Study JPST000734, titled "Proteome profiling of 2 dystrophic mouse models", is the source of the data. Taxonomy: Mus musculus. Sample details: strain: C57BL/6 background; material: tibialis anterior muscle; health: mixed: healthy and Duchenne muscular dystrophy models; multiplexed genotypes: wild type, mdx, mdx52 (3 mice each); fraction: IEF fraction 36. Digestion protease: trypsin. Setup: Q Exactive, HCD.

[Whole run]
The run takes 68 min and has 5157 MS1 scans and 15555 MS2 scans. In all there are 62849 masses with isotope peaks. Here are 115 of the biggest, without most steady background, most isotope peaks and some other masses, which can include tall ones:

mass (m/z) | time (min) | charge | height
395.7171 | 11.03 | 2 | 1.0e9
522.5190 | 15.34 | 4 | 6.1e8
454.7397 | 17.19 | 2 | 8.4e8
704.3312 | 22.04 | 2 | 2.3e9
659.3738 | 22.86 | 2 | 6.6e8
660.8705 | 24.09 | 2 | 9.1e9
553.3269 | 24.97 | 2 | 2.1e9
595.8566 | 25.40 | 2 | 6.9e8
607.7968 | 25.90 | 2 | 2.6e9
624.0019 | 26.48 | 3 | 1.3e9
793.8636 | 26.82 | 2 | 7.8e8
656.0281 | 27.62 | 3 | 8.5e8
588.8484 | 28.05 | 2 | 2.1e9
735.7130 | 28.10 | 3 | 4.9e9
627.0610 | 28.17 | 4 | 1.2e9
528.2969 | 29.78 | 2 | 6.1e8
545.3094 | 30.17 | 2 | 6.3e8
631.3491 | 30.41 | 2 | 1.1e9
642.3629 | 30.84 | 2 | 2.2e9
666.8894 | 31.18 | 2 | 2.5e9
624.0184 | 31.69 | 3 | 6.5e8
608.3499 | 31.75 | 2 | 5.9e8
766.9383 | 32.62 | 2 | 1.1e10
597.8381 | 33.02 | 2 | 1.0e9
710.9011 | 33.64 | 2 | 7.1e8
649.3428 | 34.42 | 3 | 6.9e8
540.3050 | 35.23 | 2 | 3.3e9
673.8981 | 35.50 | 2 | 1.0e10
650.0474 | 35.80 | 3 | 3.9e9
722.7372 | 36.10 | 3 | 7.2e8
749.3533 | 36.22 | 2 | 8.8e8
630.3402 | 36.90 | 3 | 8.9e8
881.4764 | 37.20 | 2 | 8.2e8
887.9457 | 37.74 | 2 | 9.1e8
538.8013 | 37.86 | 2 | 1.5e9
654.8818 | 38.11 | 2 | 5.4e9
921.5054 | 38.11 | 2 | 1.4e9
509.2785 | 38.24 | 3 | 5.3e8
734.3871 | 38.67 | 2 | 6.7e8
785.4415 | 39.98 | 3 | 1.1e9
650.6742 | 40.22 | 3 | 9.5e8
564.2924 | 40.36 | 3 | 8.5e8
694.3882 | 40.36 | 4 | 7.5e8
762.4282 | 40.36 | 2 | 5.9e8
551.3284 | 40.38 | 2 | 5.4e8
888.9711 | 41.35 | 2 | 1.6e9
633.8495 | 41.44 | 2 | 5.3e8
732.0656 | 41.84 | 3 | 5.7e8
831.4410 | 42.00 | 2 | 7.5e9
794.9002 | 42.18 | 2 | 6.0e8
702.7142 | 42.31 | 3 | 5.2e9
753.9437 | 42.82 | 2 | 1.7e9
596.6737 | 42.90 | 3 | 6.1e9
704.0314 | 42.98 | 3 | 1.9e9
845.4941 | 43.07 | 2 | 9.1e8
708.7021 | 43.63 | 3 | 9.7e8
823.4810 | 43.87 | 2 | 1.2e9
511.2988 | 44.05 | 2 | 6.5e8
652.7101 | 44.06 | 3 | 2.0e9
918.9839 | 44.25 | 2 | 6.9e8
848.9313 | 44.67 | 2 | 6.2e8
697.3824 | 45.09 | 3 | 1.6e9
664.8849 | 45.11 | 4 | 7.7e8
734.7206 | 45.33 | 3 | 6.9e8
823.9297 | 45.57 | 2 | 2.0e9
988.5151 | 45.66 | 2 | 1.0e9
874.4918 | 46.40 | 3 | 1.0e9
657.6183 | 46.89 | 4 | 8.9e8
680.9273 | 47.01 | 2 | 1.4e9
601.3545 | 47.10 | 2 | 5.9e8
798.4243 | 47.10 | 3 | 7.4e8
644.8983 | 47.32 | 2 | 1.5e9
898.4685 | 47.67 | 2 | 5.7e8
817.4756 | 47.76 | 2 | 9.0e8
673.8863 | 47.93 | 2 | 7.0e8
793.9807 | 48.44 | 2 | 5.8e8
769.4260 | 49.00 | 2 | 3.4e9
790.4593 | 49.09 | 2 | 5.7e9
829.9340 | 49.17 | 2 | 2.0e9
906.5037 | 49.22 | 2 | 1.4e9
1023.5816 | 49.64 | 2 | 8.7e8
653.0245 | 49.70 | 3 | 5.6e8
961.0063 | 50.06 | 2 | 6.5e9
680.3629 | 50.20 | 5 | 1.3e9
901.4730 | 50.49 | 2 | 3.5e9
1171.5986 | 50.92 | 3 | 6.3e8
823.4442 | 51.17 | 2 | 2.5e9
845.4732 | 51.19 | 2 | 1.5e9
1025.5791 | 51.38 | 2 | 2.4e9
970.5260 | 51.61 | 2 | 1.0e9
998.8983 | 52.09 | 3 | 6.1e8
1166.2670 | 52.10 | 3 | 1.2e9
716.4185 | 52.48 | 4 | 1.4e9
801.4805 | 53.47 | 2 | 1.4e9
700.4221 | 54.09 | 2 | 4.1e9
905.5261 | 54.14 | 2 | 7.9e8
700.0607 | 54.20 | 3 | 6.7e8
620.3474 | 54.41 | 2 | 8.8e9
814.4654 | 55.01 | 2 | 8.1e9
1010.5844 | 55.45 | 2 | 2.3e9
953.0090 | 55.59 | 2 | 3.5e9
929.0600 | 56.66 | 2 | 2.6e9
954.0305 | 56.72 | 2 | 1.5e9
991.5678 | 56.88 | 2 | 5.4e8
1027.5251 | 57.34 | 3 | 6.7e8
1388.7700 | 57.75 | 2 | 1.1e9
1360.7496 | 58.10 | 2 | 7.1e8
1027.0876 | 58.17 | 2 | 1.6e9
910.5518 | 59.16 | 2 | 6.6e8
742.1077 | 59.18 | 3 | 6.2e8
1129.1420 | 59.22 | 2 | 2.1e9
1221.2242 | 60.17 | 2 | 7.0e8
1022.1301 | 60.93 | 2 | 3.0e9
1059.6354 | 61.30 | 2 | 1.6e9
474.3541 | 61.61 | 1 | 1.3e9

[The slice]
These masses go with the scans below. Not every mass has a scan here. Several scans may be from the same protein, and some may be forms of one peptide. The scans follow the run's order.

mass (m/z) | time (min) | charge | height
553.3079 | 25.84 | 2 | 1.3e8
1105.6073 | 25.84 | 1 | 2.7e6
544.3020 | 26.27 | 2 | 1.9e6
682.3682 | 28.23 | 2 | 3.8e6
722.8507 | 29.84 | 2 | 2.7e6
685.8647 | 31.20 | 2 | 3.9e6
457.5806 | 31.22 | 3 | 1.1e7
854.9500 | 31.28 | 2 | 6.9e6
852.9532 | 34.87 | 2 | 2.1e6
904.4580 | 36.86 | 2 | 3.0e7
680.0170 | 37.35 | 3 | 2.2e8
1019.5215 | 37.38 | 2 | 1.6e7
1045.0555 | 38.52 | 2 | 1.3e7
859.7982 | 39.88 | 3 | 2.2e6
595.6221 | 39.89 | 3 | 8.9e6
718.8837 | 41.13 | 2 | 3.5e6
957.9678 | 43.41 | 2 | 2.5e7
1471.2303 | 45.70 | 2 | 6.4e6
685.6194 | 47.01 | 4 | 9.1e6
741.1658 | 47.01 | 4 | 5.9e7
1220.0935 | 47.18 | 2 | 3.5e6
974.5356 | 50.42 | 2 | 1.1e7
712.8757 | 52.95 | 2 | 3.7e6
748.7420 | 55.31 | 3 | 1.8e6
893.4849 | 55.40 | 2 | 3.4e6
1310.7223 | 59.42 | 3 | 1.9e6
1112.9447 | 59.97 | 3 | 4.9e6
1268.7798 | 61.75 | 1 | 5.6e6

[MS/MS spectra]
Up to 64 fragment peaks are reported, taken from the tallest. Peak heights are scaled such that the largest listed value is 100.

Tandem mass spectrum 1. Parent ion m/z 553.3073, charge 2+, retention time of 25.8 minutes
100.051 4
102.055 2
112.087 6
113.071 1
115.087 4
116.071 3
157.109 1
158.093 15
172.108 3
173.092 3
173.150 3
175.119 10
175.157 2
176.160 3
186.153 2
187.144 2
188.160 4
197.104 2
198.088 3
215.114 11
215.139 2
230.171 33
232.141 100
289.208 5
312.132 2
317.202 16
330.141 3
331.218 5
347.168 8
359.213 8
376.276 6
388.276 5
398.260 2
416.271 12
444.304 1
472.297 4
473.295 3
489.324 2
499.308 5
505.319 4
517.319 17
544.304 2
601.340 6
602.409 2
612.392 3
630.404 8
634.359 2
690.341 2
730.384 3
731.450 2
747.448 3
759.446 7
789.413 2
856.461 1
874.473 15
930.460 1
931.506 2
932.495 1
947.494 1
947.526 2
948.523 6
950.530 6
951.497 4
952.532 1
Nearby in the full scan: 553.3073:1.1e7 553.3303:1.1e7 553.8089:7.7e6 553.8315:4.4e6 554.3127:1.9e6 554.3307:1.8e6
Interpreted peaks:
175.119	y1 +R
232.141	y2 +G
347.168	y3 +D
690.341	y6 +TLE
789.413	y7 +V
317.202	b1 +[TMT6plex]-S
416.271	b2 +V
517.319	b3 +T
630.404	b4 +L
759.446	b5 +E
874.473	b6 +D
157.109	y1-H2O
158.093	y1-NH3
215.114	y2-NH3
330.141	y3-NH3
398.260	b2-H2O
499.308	b3-H2O
612.392	b4-H2O
856.461	b6-H2O
289.208	a1
388.276	a2
489.324	a3
602.409	a4
731.450	a5
544.304	precursor-H2O(2+)
187.144	internal TL-CO
215.139	internal TL
102.055	Imm-E
112.087	Imm-R-NH3
230.171	tag ion
First choice: [TMT6plex]-SVTLEDGR [99%]

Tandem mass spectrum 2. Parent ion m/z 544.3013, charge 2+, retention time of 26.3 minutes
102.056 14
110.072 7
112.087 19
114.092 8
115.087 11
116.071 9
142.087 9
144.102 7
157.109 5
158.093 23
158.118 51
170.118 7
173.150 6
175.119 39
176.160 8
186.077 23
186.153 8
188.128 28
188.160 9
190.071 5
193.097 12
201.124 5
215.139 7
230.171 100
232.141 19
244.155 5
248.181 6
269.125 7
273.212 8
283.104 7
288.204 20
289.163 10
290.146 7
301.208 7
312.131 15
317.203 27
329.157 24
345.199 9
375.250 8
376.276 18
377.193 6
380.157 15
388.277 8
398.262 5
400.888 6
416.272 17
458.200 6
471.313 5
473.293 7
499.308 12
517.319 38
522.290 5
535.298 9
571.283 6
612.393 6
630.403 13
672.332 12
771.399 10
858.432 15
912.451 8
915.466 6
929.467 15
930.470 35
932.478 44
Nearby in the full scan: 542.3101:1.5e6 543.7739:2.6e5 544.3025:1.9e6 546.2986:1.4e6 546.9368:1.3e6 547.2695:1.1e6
Against scan 1, this peptide measures about 18.01 Da lighter. The peaks in common include that scan's b1, b2, b3, b4, y1 and y2. Shifted by that mass: scan 1's y3 to 329.157, y6 to 672.332, y7 to 771.399.
Interpreted peaks:
175.119	y1 +R
232.141	y2 +G
329.157	y3 +D[Dehydrated]
458.200	y4 +E
571.283	y5 +L
672.332	y6 +T
771.399	y7 +V
317.203	b1 +[TMT6plex]-S
416.272	b2 +V
517.319	b3 +T
630.403	b4 +L
157.109	y1-H2O
158.093	y1-NH3
312.131	y3-NH3
398.262	b2-H2O
499.308	b3-H2O
612.393	b4-H2O
388.277	a2
535.298	precursor-H2O(2+)
102.056	Imm-E
112.087	Imm-R-NH3
230.171	tag ion
First choice: [TMT6plex]-SVTLED[Dehydrated]GR [90%]

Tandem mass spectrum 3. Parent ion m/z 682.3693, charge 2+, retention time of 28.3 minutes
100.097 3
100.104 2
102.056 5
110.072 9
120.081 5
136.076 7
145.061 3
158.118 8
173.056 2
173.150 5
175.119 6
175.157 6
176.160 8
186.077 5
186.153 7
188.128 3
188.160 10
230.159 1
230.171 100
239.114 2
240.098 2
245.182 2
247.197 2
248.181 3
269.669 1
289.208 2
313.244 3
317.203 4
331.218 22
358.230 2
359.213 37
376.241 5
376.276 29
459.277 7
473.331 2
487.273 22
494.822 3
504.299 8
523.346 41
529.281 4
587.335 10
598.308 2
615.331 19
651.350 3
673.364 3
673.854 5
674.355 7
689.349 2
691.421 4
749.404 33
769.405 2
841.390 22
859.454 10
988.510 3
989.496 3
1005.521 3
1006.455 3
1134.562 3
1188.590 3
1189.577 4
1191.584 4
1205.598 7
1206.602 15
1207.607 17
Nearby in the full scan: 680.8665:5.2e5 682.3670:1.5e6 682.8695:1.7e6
Interpreted peaks:
376.276	y1 +K[TMT6plex]
523.346	y2 +F
749.404	y4 +ED[Dehydrated]
1005.521	y6 +QQ
359.213	b1 +[TMT6plex]-E
487.273	b2 +Q
615.331	b3 +Q
841.390	b5 +ED[Dehydrated]
859.454	y5-H2O
598.308	b3-NH3
331.218	a1
459.277	a2
587.335	a3
673.364	precursor-H2O(2+)
673.854	precursor-NH3(2+)
102.056	Imm-E
120.081	Imm-F
230.171	tag ion
674.355	precursor-NH3(2+)+i
First choice: [TMT6plex]-EQQED[Dehydrated]FK[TMT6plex] [75%]; alternatively [TMT6plex]-EQQE[Dehydrated]DFK[TMT6plex] [15%]

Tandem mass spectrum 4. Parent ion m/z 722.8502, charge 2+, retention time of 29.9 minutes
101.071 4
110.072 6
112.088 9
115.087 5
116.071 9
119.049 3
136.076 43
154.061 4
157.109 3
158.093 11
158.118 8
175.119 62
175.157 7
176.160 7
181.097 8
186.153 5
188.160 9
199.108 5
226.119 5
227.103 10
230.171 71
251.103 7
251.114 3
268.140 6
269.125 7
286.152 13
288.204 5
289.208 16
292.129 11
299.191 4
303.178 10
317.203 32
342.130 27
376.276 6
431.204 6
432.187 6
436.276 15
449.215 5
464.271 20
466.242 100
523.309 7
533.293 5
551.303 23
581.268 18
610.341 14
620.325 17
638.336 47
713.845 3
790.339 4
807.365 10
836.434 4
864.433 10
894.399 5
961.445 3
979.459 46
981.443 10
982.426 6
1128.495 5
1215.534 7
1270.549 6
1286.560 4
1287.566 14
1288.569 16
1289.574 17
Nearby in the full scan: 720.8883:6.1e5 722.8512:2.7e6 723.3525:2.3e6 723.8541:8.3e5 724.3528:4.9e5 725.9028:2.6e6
Interpreted peaks:
175.119	y1 +R
303.178	y2 +Q
466.242	y3 +Y
581.268	y4 +D
807.365	y6 +PE
894.399	y7 +S
1128.495	y9 +FS
317.203	b1 +[TMT6plex]-S
464.271	b2 +F
551.303	b3 +S
638.336	b4 +S
864.433	b6 +PE
979.459	b7 +D
157.109	y1-H2O
158.093	y1-NH3
286.152	y2-NH3
449.215	y3-NH3
790.339	y6-NH3
533.293	b3-H2O
620.325	b4-H2O
961.445	b7-H2O
289.208	a1
436.276	a2
523.309	a3
610.341	a4
836.434	a6
713.845	precursor-H2O(2+)
199.108	internal PE-CO
227.103	internal PE
292.129	internal YQ
342.130	internal PED
101.071	Imm-Q
112.088	Imm-R-NH3
136.076	Imm-Y
230.171	tag ion
First choice: [TMT6plex]-SFSSPEDYQR [99%]

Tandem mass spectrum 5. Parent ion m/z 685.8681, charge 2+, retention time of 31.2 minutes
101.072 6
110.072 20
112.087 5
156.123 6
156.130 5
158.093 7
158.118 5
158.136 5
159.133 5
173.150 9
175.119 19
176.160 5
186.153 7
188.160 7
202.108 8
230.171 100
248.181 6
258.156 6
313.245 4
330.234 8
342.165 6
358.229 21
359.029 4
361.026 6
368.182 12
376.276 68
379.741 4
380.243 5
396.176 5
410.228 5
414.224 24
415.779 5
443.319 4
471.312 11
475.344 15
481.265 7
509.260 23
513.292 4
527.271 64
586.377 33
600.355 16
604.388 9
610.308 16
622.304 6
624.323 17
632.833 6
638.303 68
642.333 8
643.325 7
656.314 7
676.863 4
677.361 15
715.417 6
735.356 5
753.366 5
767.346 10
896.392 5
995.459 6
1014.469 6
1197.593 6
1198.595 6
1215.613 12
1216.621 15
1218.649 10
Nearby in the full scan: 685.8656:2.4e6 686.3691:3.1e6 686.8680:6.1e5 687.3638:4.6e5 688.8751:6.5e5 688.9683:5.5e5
Interpreted peaks:
376.276	y1 +K[TMT6plex]
475.344	y2 +V
604.388	y3 +E
358.229	b1 +[TMT6plex]-Q
471.312	b2 +L
638.303	b3 +E[Cation:Ca]
767.346	b4 +E
896.392	b5 +E
995.459	b6 +V
586.377	y3-H2O
715.417	y4-H2O
330.234	a1
443.319	a2
610.308	a3
676.863	precursor-H2O(2+)
101.072	Imm-Q
230.171	tag ion
First choice: [TMT6plex]-QLEEEVK[TMT6plex] + a calcium ion in place of two protons (+37.947 Da) (site open) [90%]

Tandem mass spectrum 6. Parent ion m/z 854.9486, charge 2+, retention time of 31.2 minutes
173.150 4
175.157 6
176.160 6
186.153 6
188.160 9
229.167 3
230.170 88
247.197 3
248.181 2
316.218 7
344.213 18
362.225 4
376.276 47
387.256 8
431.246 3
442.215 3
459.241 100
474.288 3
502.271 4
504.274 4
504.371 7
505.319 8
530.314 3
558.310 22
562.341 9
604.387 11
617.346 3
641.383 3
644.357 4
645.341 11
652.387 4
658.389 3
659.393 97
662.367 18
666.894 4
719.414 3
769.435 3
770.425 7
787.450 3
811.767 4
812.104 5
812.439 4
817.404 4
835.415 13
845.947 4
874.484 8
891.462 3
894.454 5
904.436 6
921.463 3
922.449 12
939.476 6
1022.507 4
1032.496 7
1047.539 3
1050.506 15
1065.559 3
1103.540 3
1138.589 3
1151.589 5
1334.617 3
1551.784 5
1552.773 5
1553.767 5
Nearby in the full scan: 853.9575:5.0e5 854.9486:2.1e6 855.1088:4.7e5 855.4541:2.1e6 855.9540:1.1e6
Interpreted peaks:
376.276	y1 +K[TMT6plex]
505.319	y2 +E
562.341	y3 +G
659.393	y4 +P
787.450	y5 +Q
874.484	y6 +S
1151.589	y8 +SW[Trp->Kynurenin]
344.213	b1 +[TMT6plex]-N
459.241	b2 +D
558.310	b3 +V
645.341	b4 +S
835.415	b5 +W[Trp->Kynurenin]
922.449	b6 +S
1050.506	b7 +Q
641.383	y4-H2O
769.435	y5-H2O
770.425	y5-NH3
1047.539	y7-NH3
442.215	b2-NH3
817.404	b5-H2O
904.436	b6-H2O
1032.496	b7-H2O
316.218	a1
431.246	a2
530.314	a3
617.346	a4
894.454	a6
1022.507	a7
845.947	precursor-H2O(2+)
230.170	tag ion
First choice: [TMT6plex]-NDVSW[Trp->Kynurenin]SQPGEK[TMT6plex] [90%]

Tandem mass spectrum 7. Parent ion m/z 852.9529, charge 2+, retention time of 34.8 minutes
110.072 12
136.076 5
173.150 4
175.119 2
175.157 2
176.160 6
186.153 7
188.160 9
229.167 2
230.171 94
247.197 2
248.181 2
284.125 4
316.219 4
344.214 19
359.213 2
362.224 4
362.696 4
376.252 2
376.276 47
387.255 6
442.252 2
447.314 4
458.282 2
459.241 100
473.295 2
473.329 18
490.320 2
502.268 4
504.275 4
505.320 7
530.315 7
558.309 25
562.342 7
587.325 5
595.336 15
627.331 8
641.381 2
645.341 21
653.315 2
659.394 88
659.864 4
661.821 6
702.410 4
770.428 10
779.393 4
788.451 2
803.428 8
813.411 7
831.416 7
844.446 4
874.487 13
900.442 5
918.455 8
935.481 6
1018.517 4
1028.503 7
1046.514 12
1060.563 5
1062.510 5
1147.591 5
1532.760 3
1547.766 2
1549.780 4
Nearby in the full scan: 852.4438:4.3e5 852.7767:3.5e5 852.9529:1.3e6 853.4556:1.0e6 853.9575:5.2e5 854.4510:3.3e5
Compared with scan 6, the neutral mass is about 3.99 Da lighter. The peaks in common include that scan's b2, b3, b4, y1, y2, y3, y4 and y6. Moved by the same mass: scan 6's b5 to 831.416, b6 to 918.455, b7 to 1046.514, y8 to 1147.591.
Interpreted peaks:
376.276	y1 +K[TMT6plex]
505.320	y2 +E
562.342	y3 +G
659.394	y4 +P
874.487	y6 +SQ
1060.563	y7 +W
1147.591	y8 +S
344.214	b1 +[TMT6plex]-N
459.241	b2 +D
558.309	b3 +V
645.341	b4 +S
831.416	b5 +W
918.455	b6 +S
1046.514	b7 +Q
641.381	y4-H2O
770.428	y5-NH3
627.331	b4-H2O
813.411	b5-H2O
900.442	b6-H2O
1028.503	b7-H2O
316.219	a1
530.315	a3
803.428	a5
1018.517	a7
844.446	precursor-NH3(2+)
284.125	internal PGE
230.171	tag ion
First choice: [TMT6plex]-NDVSWSQPGEK[TMT6plex] [99%]

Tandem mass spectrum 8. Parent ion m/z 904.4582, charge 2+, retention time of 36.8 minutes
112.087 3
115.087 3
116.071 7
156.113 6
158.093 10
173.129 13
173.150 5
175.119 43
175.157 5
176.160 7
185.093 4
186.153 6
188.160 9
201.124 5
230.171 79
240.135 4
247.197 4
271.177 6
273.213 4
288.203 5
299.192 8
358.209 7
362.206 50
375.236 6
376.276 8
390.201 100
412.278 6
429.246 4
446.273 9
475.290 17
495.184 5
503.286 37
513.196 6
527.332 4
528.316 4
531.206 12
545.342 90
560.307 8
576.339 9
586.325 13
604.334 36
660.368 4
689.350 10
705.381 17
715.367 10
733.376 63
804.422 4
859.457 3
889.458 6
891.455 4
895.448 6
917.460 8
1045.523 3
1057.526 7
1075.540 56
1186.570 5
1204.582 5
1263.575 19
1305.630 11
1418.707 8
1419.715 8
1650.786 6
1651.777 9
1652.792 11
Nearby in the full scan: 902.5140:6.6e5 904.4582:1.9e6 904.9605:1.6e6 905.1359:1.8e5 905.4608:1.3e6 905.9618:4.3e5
Interpreted peaks:
175.119	y1 +R
288.203	y2 +I
375.236	y3 +S
446.273	y4 +A
545.342	y5 +V
660.368	y6 +D
804.422	y8 +GS
891.455	y9 +S
1075.540	y11 +PS
1204.582	y12 +E
1305.630	y13 +T
1418.707	y14 +L
390.201	b1 +[TMT6plex]-C[Carbamidomethyl]
503.286	b2 +L
604.334	b3 +T
733.376	b4 +E
917.460	b6 +PS
1263.575	b10
158.093	y1-NH3
271.177	y2-NH3
358.209	y3-NH3
429.246	y4-NH3
527.332	y5-H2O
528.316	y5-NH3
1057.526	y11-H2O
1186.570	y12-H2O
586.325	b3-H2O
715.367	b4-H2O
362.206	a1
475.290	a2
576.339	a3
705.381	a4
895.448	precursor-H2O(2+)
173.129	internal SI-CO
185.093	internal PS
201.124	internal SI
531.206	internal PSSGSD
112.087	Imm-R-NH3
230.171	tag ion
1419.715	y14+i
First choice: [TMT6plex]-C[Carbamidomethyl]LTEPSSGSDVASIR [99%]

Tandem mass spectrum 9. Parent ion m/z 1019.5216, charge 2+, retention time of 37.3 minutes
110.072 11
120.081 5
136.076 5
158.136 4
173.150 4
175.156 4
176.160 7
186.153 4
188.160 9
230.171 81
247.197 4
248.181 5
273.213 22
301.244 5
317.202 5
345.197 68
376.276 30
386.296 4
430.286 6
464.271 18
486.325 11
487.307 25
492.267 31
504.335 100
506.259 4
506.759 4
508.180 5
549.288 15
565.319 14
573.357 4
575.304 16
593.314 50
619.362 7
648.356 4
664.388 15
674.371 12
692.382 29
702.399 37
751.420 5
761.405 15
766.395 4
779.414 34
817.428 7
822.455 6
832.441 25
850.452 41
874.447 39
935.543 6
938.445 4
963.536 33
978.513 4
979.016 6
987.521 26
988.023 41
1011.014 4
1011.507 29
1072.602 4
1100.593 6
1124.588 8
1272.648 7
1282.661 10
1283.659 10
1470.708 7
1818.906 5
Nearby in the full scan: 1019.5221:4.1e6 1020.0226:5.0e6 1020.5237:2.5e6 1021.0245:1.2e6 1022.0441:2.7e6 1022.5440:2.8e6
Interpreted peaks:
376.276	y1 +K[TMT6plex]
504.335	y2 +Q
619.362	y3 +D
766.395	y4 +M[Oxidation]
938.445	y6 +GD
345.197	b1 +[TMT6plex]-D
492.267	b2 +F
593.314	b3 +T
692.382	b4 +V
779.414	b5 +S
850.452	b6 +A
963.536	b7 +L
1100.593	b8 +H
1272.648	b10 +GD
486.325	y2-H2O
487.307	y2-NH3
702.399	y4-CH4SO
817.428	y5-CH4SO
874.447	y6-CH4SO
1011.507	y7-CH4SO
1124.588	y8-CH4SO
1282.661	y10-CH4SO
575.304	b3-H2O
674.371	b4-H2O
761.405	b5-H2O
832.441	b6-H2O
1470.708	b12-CH4SO
317.202	a1
464.271	a2
565.319	a3
664.388	a4
751.420	a5
822.455	a6
935.543	a7
1072.602	a8
987.521	precursor-CH4SO(2+)
1011.014	precursor-NH3(2+)
110.072	Imm-H
120.081	Imm-F
230.171	tag ion
988.023	precursor-CH4SO(2+)+i
1283.659	y10-CH4SO+i
First choice: [TMT6plex]-DFTVSALHGDM[Oxidation]DQK[TMT6plex] [99%]

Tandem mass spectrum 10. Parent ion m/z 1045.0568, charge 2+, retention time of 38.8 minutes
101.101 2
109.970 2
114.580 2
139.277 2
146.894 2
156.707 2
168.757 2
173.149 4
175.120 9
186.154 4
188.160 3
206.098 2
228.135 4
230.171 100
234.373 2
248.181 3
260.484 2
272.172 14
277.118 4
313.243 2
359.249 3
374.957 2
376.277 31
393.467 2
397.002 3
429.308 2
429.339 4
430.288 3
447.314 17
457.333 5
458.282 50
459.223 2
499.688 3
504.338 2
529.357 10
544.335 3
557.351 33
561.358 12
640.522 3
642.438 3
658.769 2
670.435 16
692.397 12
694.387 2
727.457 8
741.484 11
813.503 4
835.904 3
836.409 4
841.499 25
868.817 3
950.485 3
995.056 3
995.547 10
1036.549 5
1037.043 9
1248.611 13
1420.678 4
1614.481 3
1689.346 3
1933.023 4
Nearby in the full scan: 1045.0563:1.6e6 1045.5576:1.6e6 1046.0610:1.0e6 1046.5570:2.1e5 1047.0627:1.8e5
Interpreted peaks:
376.277	y1 +K[TMT6plex]
447.314	y2 +A
561.358	y3 +N
692.397	y4 +M
950.485	y6 +EE
1248.611	y9 +PSN
458.282	b1 +[TMT6plex]-K[Succinyl]
557.351	b2 +V
670.435	b3 +L
727.457	b4 +G
841.499	b5 +N
359.249	y1-NH3
544.335	y3-NH3
430.288	a1
529.357	a2
642.438	a3
813.503	a5
1036.549	precursor-NH3(2+)
230.171	tag ion
1037.043	precursor-NH3(2+)+i
First choice: [TMT6plex]-K[Succinyl]VLGNPSNEEMNAK[TMT6plex] [90%]

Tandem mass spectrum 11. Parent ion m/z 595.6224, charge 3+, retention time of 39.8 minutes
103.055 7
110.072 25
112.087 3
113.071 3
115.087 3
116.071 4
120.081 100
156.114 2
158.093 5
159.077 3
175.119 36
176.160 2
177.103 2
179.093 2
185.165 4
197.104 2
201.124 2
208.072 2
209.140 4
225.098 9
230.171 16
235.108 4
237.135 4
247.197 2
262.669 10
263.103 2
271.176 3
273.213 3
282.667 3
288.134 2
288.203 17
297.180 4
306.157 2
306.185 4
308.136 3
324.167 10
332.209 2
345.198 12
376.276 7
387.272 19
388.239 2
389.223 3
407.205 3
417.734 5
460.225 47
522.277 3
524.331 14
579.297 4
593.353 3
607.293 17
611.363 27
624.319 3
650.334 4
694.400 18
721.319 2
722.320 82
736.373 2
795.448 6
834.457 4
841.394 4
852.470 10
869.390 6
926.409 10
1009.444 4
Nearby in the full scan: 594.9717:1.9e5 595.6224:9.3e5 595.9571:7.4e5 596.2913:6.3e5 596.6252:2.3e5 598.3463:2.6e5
Interpreted peaks:
175.119	y1 +R
288.203	y2 +I
387.272	y3 +V
524.331	y4 +H
262.669	y4(2+)
611.363	y5 +S
306.185	y5(2+)
345.198	b1 +[TMT6plex]-D
460.225	b2 +D
607.293	b3 +F
722.320	b4 +D
869.390	b5 +F
926.409	b6 +G
158.093	y1-NH3
271.176	y2-NH3
593.353	y5-H2O
297.180	y5-H2O(2+)
694.400	y6-CH4SO
795.448	y7-CH4SO
852.470	y8-CH4SO
1009.444	b7-H2O
579.297	a3
841.394	a5
159.077	internal GT
197.104	internal SH-CO
209.140	internal HV-CO
225.098	internal SH
235.108	internal DF-CO
237.135	internal HV
263.103	internal DF
306.157	internal SHV-H2O
324.167	internal SHV
110.072	Imm-H
112.087	Imm-R-NH3
120.081	Imm-F
230.171	tag ion
First choice: [TMT6plex]-DDFDFGTM[Oxidation]SHVIR [99%]

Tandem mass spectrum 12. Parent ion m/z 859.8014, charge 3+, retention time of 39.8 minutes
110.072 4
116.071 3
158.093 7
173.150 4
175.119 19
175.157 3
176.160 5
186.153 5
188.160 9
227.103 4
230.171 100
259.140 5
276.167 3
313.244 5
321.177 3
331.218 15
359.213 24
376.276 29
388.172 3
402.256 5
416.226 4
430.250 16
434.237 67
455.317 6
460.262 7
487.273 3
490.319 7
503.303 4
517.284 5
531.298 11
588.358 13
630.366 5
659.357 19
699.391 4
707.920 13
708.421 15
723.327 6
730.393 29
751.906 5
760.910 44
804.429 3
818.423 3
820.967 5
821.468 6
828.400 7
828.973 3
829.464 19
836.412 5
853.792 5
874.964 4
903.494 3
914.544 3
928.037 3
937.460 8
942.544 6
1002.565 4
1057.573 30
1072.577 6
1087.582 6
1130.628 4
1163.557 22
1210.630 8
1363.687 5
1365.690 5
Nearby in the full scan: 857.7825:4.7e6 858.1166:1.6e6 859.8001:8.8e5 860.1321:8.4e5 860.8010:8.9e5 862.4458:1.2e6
Interpreted peaks:
175.119	y1 +R
276.167	y2 +T
434.237	y4 +AS
723.327	y7 +SSD
836.412	y8 +L
937.460	y9 +T
1163.557	y11 +PE
760.910	y12(2+) +K[TMT6plex]
818.423	y13(2+) +D
874.964	y14(2+) +L
359.213	b1 +[TMT6plex]-E
430.250	b2 +A
531.298	b3 +T
659.357	b4 +Q
730.393	b5 +A
829.464	b6 +V
942.544	b7 +L
1057.573	b8 +D
707.920	b9(2+) +K[TMT6plex]
820.967	b11(2+) +PE
928.037	b13(2+) +TL
1072.577	b16(2+) +SSD
158.093	y1-NH3
259.140	y2-NH3
416.226	y4-H2O
751.906	y12-H2O(2+)
331.218	a1
402.256	a2
503.303	a3
853.792	precursor-H2O(3+)
227.103	internal PE
455.317	internal K[TMT6plex]P
699.391	internal DK[TMT6plex]PE
230.171	tag ion
708.421	b9(2+)+i
821.468	b11(2+)+i
First choice: [TMT6plex]-EATQAVLDK[TMT6plex]PETLSSDASTR [99%]

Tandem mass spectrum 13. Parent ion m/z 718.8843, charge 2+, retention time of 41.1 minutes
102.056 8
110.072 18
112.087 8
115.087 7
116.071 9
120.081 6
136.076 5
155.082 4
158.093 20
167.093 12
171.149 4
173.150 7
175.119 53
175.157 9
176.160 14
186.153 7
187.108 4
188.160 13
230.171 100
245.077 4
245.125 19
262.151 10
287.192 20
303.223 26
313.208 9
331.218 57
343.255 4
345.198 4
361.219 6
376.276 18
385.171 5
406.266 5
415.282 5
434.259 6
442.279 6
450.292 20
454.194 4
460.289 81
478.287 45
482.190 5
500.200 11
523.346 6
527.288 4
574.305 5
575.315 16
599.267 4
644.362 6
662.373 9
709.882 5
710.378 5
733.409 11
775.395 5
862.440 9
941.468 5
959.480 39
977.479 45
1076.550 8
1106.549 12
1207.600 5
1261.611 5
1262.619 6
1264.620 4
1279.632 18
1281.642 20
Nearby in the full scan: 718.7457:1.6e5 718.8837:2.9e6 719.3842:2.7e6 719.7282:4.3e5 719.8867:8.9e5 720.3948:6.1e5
Interpreted peaks:
175.119	y1 +R
262.151	y2 +S
361.219	y3 +V
460.289	y4 +V
575.315	y5 +D
775.395	y7 +AE
959.480	y9 +PS
1106.549	y10 +F
331.218	b1 +[TMT6plex]-T
478.287	b2 +F
662.373	b4 +PS
733.409	b5 +A
977.479	b7 +ED
1076.550	b8 +V
158.093	y1-NH3
245.125	y2-NH3
442.279	y4-H2O
941.468	y9-H2O
644.362	b4-H2O
303.223	a1
450.292	a2
709.882	precursor-H2O(2+)
187.108	internal VS
245.077	internal ED
385.171	internal PSAE
500.200	internal PSAED
599.267	internal PSAEDV
102.056	Imm-E
112.087	Imm-R-NH3
120.081	Imm-F
230.171	tag ion
710.378	precursor-H2O(2+)+i
First choice: [TMT6plex]-TFPSAEDVVSR [99%]

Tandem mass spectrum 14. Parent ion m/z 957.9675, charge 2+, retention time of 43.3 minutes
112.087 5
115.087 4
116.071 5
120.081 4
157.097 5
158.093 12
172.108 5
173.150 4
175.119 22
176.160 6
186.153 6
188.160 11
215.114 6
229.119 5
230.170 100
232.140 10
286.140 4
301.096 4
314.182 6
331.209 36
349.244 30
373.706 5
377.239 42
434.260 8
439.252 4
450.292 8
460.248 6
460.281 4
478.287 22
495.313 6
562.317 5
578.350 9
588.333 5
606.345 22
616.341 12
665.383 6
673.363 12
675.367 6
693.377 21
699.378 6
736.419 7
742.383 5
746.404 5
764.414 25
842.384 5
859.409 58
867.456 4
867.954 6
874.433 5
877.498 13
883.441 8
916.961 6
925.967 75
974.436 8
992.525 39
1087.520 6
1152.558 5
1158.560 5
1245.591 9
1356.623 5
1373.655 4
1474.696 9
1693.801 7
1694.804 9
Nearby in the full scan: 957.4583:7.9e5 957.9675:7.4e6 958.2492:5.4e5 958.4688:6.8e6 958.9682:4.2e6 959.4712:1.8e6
Interpreted peaks:
175.119	y1 +R
232.140	y2 +G
331.209	y3 +V
460.248	y4 +E
616.341	y6 +GV
377.239	b1 +[TMT6plex]-F
478.287	b2 +T
606.345	b3 +Q
693.377	b4 +S
764.414	b5 +A
877.498	b6 +L
992.525	b7 +D
1152.558	b8 +C[Carbamidomethyl]
1356.623	b10 +M[Oxidation]G
158.093	y1-NH3
215.114	y2-NH3
314.182	y3-NH3
699.378	y7-CH4SO
859.409	y8-CH4SO
974.436	y9-CH4SO
1087.520	y10-CH4SO
1158.560	y11-CH4SO
1245.591	y12-CH4SO
1373.655	y13-CH4SO
1474.696	y14-CH4SO
588.333	b3-H2O
675.367	b4-H2O
746.404	b5-H2O
349.244	a1
450.292	a2
578.350	a3
665.383	a4
736.419	a5
925.967	precursor-CH4SO(2+)
157.097	internal GV
229.119	internal LD
286.140	internal GVE
112.087	Imm-R-NH3
120.081	Imm-F
230.170	tag ion
First choice: [TMT6plex]-FTQSALDC[Carbamidomethyl]M[Oxidation]GVEVGR [99%]

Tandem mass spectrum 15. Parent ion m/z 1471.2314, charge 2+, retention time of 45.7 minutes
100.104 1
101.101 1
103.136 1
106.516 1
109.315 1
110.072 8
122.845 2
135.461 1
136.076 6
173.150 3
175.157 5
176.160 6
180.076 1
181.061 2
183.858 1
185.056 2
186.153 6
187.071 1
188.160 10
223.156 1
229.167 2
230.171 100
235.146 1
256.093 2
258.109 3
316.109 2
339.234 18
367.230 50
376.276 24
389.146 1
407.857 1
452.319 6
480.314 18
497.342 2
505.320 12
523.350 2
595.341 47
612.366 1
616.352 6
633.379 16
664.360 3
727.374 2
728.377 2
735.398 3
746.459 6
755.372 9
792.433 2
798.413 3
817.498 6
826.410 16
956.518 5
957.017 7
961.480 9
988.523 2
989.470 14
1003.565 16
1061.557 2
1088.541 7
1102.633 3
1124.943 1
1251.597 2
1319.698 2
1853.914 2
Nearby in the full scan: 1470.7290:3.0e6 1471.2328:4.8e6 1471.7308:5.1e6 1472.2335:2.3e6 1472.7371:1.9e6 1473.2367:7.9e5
Interpreted peaks:
376.276	y1 +K[TMT6plex]
505.320	y2 +E
633.379	y3 +Q
746.459	y4 +I
817.498	y5 +A
1003.565	y7 +GE
1102.633	y8 +V
367.230	b1 +[TMT6plex]-H
480.314	b2 +I
595.341	b3 +D
755.372	b4 +C[Carbamidomethyl]
826.410	b5 +A
989.470	b6 +Y
1088.541	b7 +V
1251.597	b8 +Y
616.352	y3-NH3
339.234	a1
452.319	a2
727.374	a4
798.413	a5
961.480	a6
187.071	internal GE
258.109	internal QE
389.146	internal IDC[Carbamidomethyl]
110.072	Imm-H
136.076	Imm-Y
230.171	tag ion
728.377	a4+i
First choice: [TMT6plex]-HIDC[Carbamidomethyl]AYVYQNESEVGEAIQEK[TMT6plex] with an M+1 precursor [95%]

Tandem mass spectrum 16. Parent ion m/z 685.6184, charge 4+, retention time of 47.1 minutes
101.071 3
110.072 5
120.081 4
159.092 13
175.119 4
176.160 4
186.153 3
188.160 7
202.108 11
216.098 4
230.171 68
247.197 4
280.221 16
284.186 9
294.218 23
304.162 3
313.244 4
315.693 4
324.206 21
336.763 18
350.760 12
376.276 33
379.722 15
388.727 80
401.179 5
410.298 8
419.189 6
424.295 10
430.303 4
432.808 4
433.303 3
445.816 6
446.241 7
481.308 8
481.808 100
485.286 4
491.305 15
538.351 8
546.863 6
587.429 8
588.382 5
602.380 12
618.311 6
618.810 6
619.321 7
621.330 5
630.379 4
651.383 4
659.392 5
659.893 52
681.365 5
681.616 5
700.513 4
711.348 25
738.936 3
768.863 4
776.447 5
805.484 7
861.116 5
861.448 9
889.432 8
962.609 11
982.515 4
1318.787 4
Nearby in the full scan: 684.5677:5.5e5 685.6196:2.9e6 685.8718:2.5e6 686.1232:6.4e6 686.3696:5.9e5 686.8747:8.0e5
Interpreted peaks:
376.276	y1 +K[TMT6plex]
491.305	y2 +D
324.206	y3(2+) +R
776.447	y4 +E
388.727	y4(2+)
446.241	y5(2+) +D
618.311	y8(2+) +SQE
711.348	y9(2+) +W
768.863	y10(2+) +D
889.432	y12(2+) +LQ
587.429	b1 +[TMT6plex]-K[TMT6plex]
294.218	b1(2+)
700.513	b2 +I
350.760	b2(2+)
424.295	b3(2+) +F
962.609	b4 +D
481.808	b4(2+)
538.351	b5(2+) +L
602.380	b6(2+) +Q
1318.787	b7 +D
659.893	b7(2+)
982.515	b12(2+)
630.379	y3-NH3
315.693	y3-NH3(2+)
379.722	y4-H2O(2+)
651.383	b7-NH3(2+)
681.365	precursor-NH3(4+)
216.098	internal SQ
401.179	internal DER
101.071	Imm-Q
120.081	Imm-F
159.092	Imm-W
230.171	tag ion
618.810	y8(2+)+i
681.616	precursor-NH3(4+)+i
First choice: [TMT6plex]-K[TMT6plex]IFDLQDWSQEDERDK[TMT6plex] [99%]

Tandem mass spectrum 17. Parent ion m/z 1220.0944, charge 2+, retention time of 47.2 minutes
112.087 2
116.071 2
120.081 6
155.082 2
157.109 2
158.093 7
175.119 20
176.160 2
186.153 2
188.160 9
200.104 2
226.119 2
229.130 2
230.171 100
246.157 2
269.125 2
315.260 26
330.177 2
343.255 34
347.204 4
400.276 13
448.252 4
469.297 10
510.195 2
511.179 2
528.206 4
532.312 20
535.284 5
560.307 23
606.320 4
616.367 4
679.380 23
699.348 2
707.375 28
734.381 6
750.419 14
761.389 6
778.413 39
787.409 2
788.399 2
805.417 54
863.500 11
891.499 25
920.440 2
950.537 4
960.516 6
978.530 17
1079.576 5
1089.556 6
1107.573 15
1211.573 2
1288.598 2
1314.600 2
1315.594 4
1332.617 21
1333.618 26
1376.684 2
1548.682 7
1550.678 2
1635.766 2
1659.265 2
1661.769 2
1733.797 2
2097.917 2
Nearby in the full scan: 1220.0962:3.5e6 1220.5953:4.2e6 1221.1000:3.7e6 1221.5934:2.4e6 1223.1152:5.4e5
Interpreted peaks:
175.119	y1 +R
246.157	y2 +A
347.204	y3 +T
448.252	y4 +T
535.284	y5 +S
606.320	y6 +A
734.381	y8 +GA
805.417	y9 +A
920.440	y10 +D
1332.617	y15
1548.682	y17 +SE
1661.769	y18 +L
343.255	b1 +[TMT6plex]-I
400.276	b2 +G
560.307	b3 +C[Carbamidomethyl]
707.375	b4 +F
778.413	b5 +A
891.499	b6 +L
978.530	b7 +S
1107.573	b8 +E
157.109	y1-H2O
158.093	y1-NH3
229.130	y2-NH3
330.177	y3-NH3
787.409	y9-H2O
1314.600	y15-H2O
1315.594	y15-NH3
960.516	b7-H2O
1089.556	b8-H2O
315.260	a1
532.312	a3
679.380	a4
750.419	a5
863.500	a6
950.537	a7
1079.576	a8
1211.573	precursor-NH3(2+)
155.082	internal PG
200.104	internal AGA
269.125	internal PGN
528.206	internal PGNGSD
112.087	Imm-R-NH3
120.081	Imm-F
230.171	tag ion
1333.618	y15+i
First choice: [TMT6plex]-IGC[Carbamidomethyl]FALSEPGNGSDAGAASTTAR [99%]

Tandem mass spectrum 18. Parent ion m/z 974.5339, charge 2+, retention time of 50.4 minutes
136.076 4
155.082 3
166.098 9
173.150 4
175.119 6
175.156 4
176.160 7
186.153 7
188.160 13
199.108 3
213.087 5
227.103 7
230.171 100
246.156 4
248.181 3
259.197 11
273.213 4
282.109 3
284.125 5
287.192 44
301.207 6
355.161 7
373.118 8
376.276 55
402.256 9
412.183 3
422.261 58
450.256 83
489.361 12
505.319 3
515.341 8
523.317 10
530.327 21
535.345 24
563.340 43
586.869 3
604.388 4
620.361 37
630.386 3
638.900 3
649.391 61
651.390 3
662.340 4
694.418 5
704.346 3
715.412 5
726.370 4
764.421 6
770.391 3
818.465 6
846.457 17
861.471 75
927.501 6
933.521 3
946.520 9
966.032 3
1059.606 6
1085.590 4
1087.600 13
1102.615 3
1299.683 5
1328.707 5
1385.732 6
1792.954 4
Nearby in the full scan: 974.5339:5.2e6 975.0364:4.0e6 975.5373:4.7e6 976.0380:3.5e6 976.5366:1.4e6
Interpreted peaks:
376.276	y1 +K[TMT6plex]
489.361	y2 +L
649.391	y3 +C[Carbamidomethyl]
764.421	y4 +D
861.471	y5 +P
1102.615	y7 +QL
1328.707	y9 +PE
1385.732	y10 +G
287.192	b1 +[TMT6plex]-G
450.256	b2 +Y
563.340	b3 +L
620.361	b4 +G
846.457	b6 +PE
1087.600	b8 +QL
1299.683	b10 +PD
1085.590	y7-NH3
259.197	a1
422.261	a2
535.345	a3
818.465	a6
1059.606	a8
155.082	internal GP
199.108	internal PE-CO
213.087	internal PD
227.103	internal PE
284.125	internal GPE
355.161	internal PEQ
373.118	internal PDC[Carbamidomethyl]
412.183	internal GPEQ
136.076	Imm-Y
230.171	tag ion
First choice: [TMT6plex]-GYLGPEQLPDC[Carbamidomethyl]LK[TMT6plex] [99%]

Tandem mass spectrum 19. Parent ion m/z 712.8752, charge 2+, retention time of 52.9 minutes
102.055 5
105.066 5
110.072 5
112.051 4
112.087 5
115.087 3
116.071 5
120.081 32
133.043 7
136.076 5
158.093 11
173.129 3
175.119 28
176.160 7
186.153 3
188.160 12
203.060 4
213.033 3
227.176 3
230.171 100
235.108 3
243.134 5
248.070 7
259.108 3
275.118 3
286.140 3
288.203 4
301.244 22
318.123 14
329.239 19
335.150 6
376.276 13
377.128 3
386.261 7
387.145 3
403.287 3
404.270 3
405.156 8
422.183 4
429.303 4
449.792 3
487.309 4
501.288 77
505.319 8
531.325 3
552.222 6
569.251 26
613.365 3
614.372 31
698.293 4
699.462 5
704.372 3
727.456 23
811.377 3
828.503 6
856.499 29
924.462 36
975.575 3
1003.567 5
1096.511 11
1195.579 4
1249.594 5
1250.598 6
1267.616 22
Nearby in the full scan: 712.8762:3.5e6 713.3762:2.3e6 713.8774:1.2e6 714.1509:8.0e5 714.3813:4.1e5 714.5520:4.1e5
Interpreted peaks:
175.119	y1 +R
335.150	y2 +C[Carbamidomethyl]
422.183	y3 +S
569.251	y4 +F
698.293	y5 +E
811.377	y6 +L
924.462	y7 +L
1096.511	y9 +GD
329.239	b1 +[TMT6plex]-V
386.261	b2 +G
501.288	b3 +D
614.372	b4 +L
727.456	b5 +L
856.499	b6 +E
1003.567	b7 +F
158.093	y1-NH3
318.123	y2-NH3
405.156	y3-NH3
552.222	y4-NH3
301.244	a1
699.462	a5
828.503	a6
975.575	a7
227.176	internal LL
235.108	internal FS
243.134	internal LE
248.070	internal SC[Carbamidomethyl]
286.140	internal GDL
102.055	Imm-E
112.087	Imm-R-NH3
120.081	Imm-F
133.043	Imm-C(cam)
230.171	tag ion
First choice: [TMT6plex]-VGDLLEFSC[Carbamidomethyl]R [99%]

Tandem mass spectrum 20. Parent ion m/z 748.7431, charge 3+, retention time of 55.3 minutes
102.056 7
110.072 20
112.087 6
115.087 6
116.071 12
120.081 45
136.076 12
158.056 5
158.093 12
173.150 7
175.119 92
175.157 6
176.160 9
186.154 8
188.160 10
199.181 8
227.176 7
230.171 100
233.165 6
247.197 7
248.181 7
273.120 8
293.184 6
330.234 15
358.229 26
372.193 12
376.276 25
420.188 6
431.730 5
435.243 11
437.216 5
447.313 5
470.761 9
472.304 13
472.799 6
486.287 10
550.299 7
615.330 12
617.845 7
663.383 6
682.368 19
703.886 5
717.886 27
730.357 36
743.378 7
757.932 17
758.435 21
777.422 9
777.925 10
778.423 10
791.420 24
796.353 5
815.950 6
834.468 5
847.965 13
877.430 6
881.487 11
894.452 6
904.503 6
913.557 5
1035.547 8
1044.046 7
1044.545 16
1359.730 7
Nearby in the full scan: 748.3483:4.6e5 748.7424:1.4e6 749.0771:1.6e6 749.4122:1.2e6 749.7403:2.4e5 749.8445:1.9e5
Interpreted peaks:
175.119	y1 +R
437.216	y3 +FD
550.299	y4 +L
663.383	y5 +L
881.487	y7 +AF
757.932	y10(2+) +FK[TMT6plex]E
358.229	b1 +[TMT6plex]-Q
486.287	b2 +Q
615.330	b3 +E
730.357	b4 +D
877.430	b5 +F
617.845	b6(2+) +K[TMT6plex]
682.368	b7(2+) +E
717.886	b8(2+) +A
791.420	b9(2+) +F
847.965	b10(2+) +L
904.503	b11(2+) +L
1035.547	b13(2+) +FD
158.093	y1-NH3
273.120	y2-NH3
420.188	y3-NH3
330.234	a1
199.181	internal LL-CO
227.176	internal LL
102.056	Imm-E
112.087	Imm-R-NH3
120.081	Imm-F
230.171	tag ion
758.435	y10(2+)+i
First choice: [TMT6plex]-QQEDFK[TMT6plex]EAFLLFDR [99%]

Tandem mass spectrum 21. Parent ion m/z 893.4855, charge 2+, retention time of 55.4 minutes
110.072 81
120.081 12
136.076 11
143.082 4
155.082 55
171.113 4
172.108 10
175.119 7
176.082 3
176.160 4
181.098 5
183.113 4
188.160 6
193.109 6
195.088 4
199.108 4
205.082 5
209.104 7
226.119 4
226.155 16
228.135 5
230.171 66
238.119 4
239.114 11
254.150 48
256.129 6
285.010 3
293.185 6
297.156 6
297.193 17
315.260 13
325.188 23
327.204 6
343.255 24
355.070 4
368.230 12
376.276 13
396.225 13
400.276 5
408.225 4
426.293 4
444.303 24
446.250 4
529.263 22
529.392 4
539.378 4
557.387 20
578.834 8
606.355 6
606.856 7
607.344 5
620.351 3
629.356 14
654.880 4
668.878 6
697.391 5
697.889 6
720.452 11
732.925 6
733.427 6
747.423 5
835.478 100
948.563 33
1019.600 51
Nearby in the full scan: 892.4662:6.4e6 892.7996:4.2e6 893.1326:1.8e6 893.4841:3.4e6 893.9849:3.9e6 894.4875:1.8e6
Interpreted peaks:
205.082	y2 +AD
529.263	y6
343.255	b1 +[TMT6plex]-L
444.303	b2 +T
557.387	b3 +L
720.452	b4 +Y
835.478	b5 +D
948.563	b6 +I
1019.600	b7 +A
578.834	b8(2+) +H
629.356	b9(2+) +T
426.293	b2-H2O
539.378	b3-H2O
620.351	b9-H2O(2+)
668.878	b10-H2O(2+)
697.391	b11-H2O(2+)
315.260	a1
529.392	a3
143.082	internal AA
155.082	internal PG
171.113	internal VA
181.098	internal TP-H2O
199.108	internal TP
209.104	internal AH
228.135	internal GVA
238.119	internal TPG-H2O
239.114	internal HT
254.150	internal PGV
256.129	internal TPG
325.188	internal PGVA
396.225	internal PGVAA
110.072	Imm-H
136.076	Imm-Y
230.171	tag ion
697.889	b11-H2O(2+)+i
First choice: [TMT6plex]-LTLYDIAHTPGVAAD [99%]

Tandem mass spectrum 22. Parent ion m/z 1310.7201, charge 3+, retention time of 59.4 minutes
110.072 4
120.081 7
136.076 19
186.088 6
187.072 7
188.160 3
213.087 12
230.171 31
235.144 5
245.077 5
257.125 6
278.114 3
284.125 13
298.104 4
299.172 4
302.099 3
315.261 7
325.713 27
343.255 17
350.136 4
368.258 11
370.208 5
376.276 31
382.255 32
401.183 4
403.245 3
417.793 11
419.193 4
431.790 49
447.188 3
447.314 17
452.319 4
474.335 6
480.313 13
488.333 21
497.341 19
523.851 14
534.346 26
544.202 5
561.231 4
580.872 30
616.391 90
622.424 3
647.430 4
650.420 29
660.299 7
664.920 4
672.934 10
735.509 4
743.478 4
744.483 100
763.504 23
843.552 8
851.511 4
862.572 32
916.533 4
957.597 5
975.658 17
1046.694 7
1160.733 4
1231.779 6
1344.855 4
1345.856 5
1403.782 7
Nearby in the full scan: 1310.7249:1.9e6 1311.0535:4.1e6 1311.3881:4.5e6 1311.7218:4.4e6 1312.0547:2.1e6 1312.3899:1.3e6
Interpreted peaks: -
First choice: no confident match

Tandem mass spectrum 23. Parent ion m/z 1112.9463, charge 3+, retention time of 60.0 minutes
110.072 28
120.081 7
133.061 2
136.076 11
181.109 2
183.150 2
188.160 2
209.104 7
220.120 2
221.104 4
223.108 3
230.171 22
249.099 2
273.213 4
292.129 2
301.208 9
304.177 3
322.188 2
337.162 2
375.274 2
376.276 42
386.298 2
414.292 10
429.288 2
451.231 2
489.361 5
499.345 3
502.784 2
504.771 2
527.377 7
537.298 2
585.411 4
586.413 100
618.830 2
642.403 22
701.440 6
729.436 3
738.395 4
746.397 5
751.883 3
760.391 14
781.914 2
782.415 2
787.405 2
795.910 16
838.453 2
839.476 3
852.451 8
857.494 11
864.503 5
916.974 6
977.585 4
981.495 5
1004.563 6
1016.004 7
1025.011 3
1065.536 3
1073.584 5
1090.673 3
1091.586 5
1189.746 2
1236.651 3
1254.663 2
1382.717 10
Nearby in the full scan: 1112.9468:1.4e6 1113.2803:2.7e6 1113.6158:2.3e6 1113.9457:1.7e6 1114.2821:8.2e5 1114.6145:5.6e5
Interpreted peaks:
376.276	y1 +K[TMT6plex]
489.361	y2 +I
586.413	y3 +P
701.440	y4 +D
864.503	y5 +Y
977.585	y6 +I
1090.673	y7 +L
1189.746	y8 +V
301.208	b1 +[TMT6plex]-A
414.292	b2 +L
527.377	b3 +L
642.403	b4 +D
729.436	b5 +S
857.494	b6 +Q
1004.563	b7 +F
1091.586	b8 +S
1254.663	b9 +Y
1382.717	b10 +Q
760.391	b11(2+) +H
795.910	b12(2+) +A
852.451	b13(2+) +I
916.974	b14(2+) +E
981.495	b15(2+) +E
1025.011	b16(2+) +S
839.476	b6-H2O
1073.584	b8-H2O
1236.651	b9-H2O
751.883	b11-NH3(2+)
1016.004	b16-H2O(2+)
1065.536	b17-H2O(2+)
273.213	a1
386.298	a2
181.109	internal HA-CO
209.104	internal HA
292.129	internal YQ
322.188	internal HAI
337.162	internal QHA
451.231	internal HAIE
110.072	Imm-H
120.081	Imm-F
136.076	Imm-Y
230.171	tag ion
First choice: [TMT6plex]-ALLDSQFSYQHAIEESVVLIYDPIK[TMT6plex] [99%]

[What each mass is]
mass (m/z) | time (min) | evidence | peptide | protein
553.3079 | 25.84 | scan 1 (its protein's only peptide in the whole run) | [TMT6plex]-SVTLEDGR | Me3 (rests on one peptide)
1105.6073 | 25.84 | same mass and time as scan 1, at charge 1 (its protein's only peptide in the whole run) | [TMT6plex]-SVTLEDGR | Me3 (rests on one peptide)
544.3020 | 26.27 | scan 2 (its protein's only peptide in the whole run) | [TMT6plex]-SVTLED[Dehydrated]GR | Me3 (rests on one peptide)
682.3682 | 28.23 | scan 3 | [TMT6plex]-EQQED[Dehydrated]FK[TMT6plex] (site uncertain) | Myl1
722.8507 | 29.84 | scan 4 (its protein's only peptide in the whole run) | [TMT6plex]-SFSSPEDYQR | Rbm7 (rests on one peptide)
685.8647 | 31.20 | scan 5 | [TMT6plex]-QLEEEVK[TMT6plex] with a calcium ion in place of two protons (+37.947 Da); the site is not settled | Myh2 (or a close relative)
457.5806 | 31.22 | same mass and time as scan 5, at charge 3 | [TMT6plex]-QLEEEVK[TMT6plex] + a calcium ion in place of two protons (+37.947 Da) (site open) | Myh2 (or a close relative)
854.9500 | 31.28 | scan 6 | [TMT6plex]-NDVSW[Trp->Kynurenin]SQPGEK[TMT6plex] | Picalm
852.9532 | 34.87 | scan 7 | [TMT6plex]-NDVSWSQPGEK[TMT6plex] | Picalm
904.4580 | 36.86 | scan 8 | [TMT6plex]-C[Carbamidomethyl]LTEPSSGSDVASIR | Acadvl
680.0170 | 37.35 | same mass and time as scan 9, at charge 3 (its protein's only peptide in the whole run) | [TMT6plex]-DFTVSALHGDM[Oxidation]DQK[TMT6plex] | Eif4a2 (rests on one peptide)
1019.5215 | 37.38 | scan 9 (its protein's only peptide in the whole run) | [TMT6plex]-DFTVSALHGDM[Oxidation]DQK[TMT6plex] | Eif4a2 (rests on one peptide)
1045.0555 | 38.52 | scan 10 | [TMT6plex]-K[Succinyl]VLGNPSNEEMNAK[TMT6plex] | Myl1
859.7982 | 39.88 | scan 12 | [TMT6plex]-EATQAVLDK[TMT6plex]PETLSSDASTR | Acadvl
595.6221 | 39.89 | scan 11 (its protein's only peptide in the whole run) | [TMT6plex]-DDFDFGTM[Oxidation]SHVIR | Nnt (rests on one peptide)
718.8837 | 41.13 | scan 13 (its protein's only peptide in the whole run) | [TMT6plex]-TFPSAEDVVSR | Phf2 (rests on one peptide)
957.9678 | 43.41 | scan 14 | [TMT6plex]-FTQSALDC[Carbamidomethyl]M[Oxidation]GVEVGR | Dctn1
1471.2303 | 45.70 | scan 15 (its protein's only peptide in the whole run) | [TMT6plex]-HIDC[Carbamidomethyl]AYVYQNESEVGEAIQEK[TMT6plex] with an M+1 precursor | Akr1b10 (rests on one peptide)
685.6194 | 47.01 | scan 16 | [TMT6plex]-K[TMT6plex]IFDLQDWSQEDERDK[TMT6plex] | Sucla2
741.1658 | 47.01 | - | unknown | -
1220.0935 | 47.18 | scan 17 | [TMT6plex]-IGC[Carbamidomethyl]FALSEPGNGSDAGAASTTAR | Acads
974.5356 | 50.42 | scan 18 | [TMT6plex]-GYLGPEQLPDC[Carbamidomethyl]LK[TMT6plex] | Mdh2
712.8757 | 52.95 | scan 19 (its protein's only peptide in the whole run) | [TMT6plex]-VGDLLEFSC[Carbamidomethyl]R | Cfhr4 (rests on one peptide)
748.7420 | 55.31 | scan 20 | [TMT6plex]-QQEDFK[TMT6plex]EAFLLFDR | Myl1
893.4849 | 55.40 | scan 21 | [TMT6plex]-LTLYDIAHTPGVAAD | Mdh2
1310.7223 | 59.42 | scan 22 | unknown | -
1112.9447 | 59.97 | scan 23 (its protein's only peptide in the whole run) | [TMT6plex]-ALLDSQFSYQHAIEESVVLIYDPIK[TMT6plex] | Eif3h (rests on one peptide)
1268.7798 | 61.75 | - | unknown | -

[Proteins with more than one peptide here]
- Scans 3, 10 and 20: 3 peptides of Myosin light chain 1/3, skeletal muscle isoform (Myl1, P05977). These scans cover residues 44-58 and 87-100 of its 188 residues.
- Scans 8 and 12: 2 peptides of Very long-chain specific acyl-CoA dehydrogenase, mitochondrial (Acadvl, P50544). These scans cover residues 44-63 and 216-230 of its 656 residues.
- Scans 18 and 21: 2 peptides of Malate dehydrogenase, mitochondrial (Mdh2, P08249). These scans cover residues 53-67 and 79-91 of its 338 residues.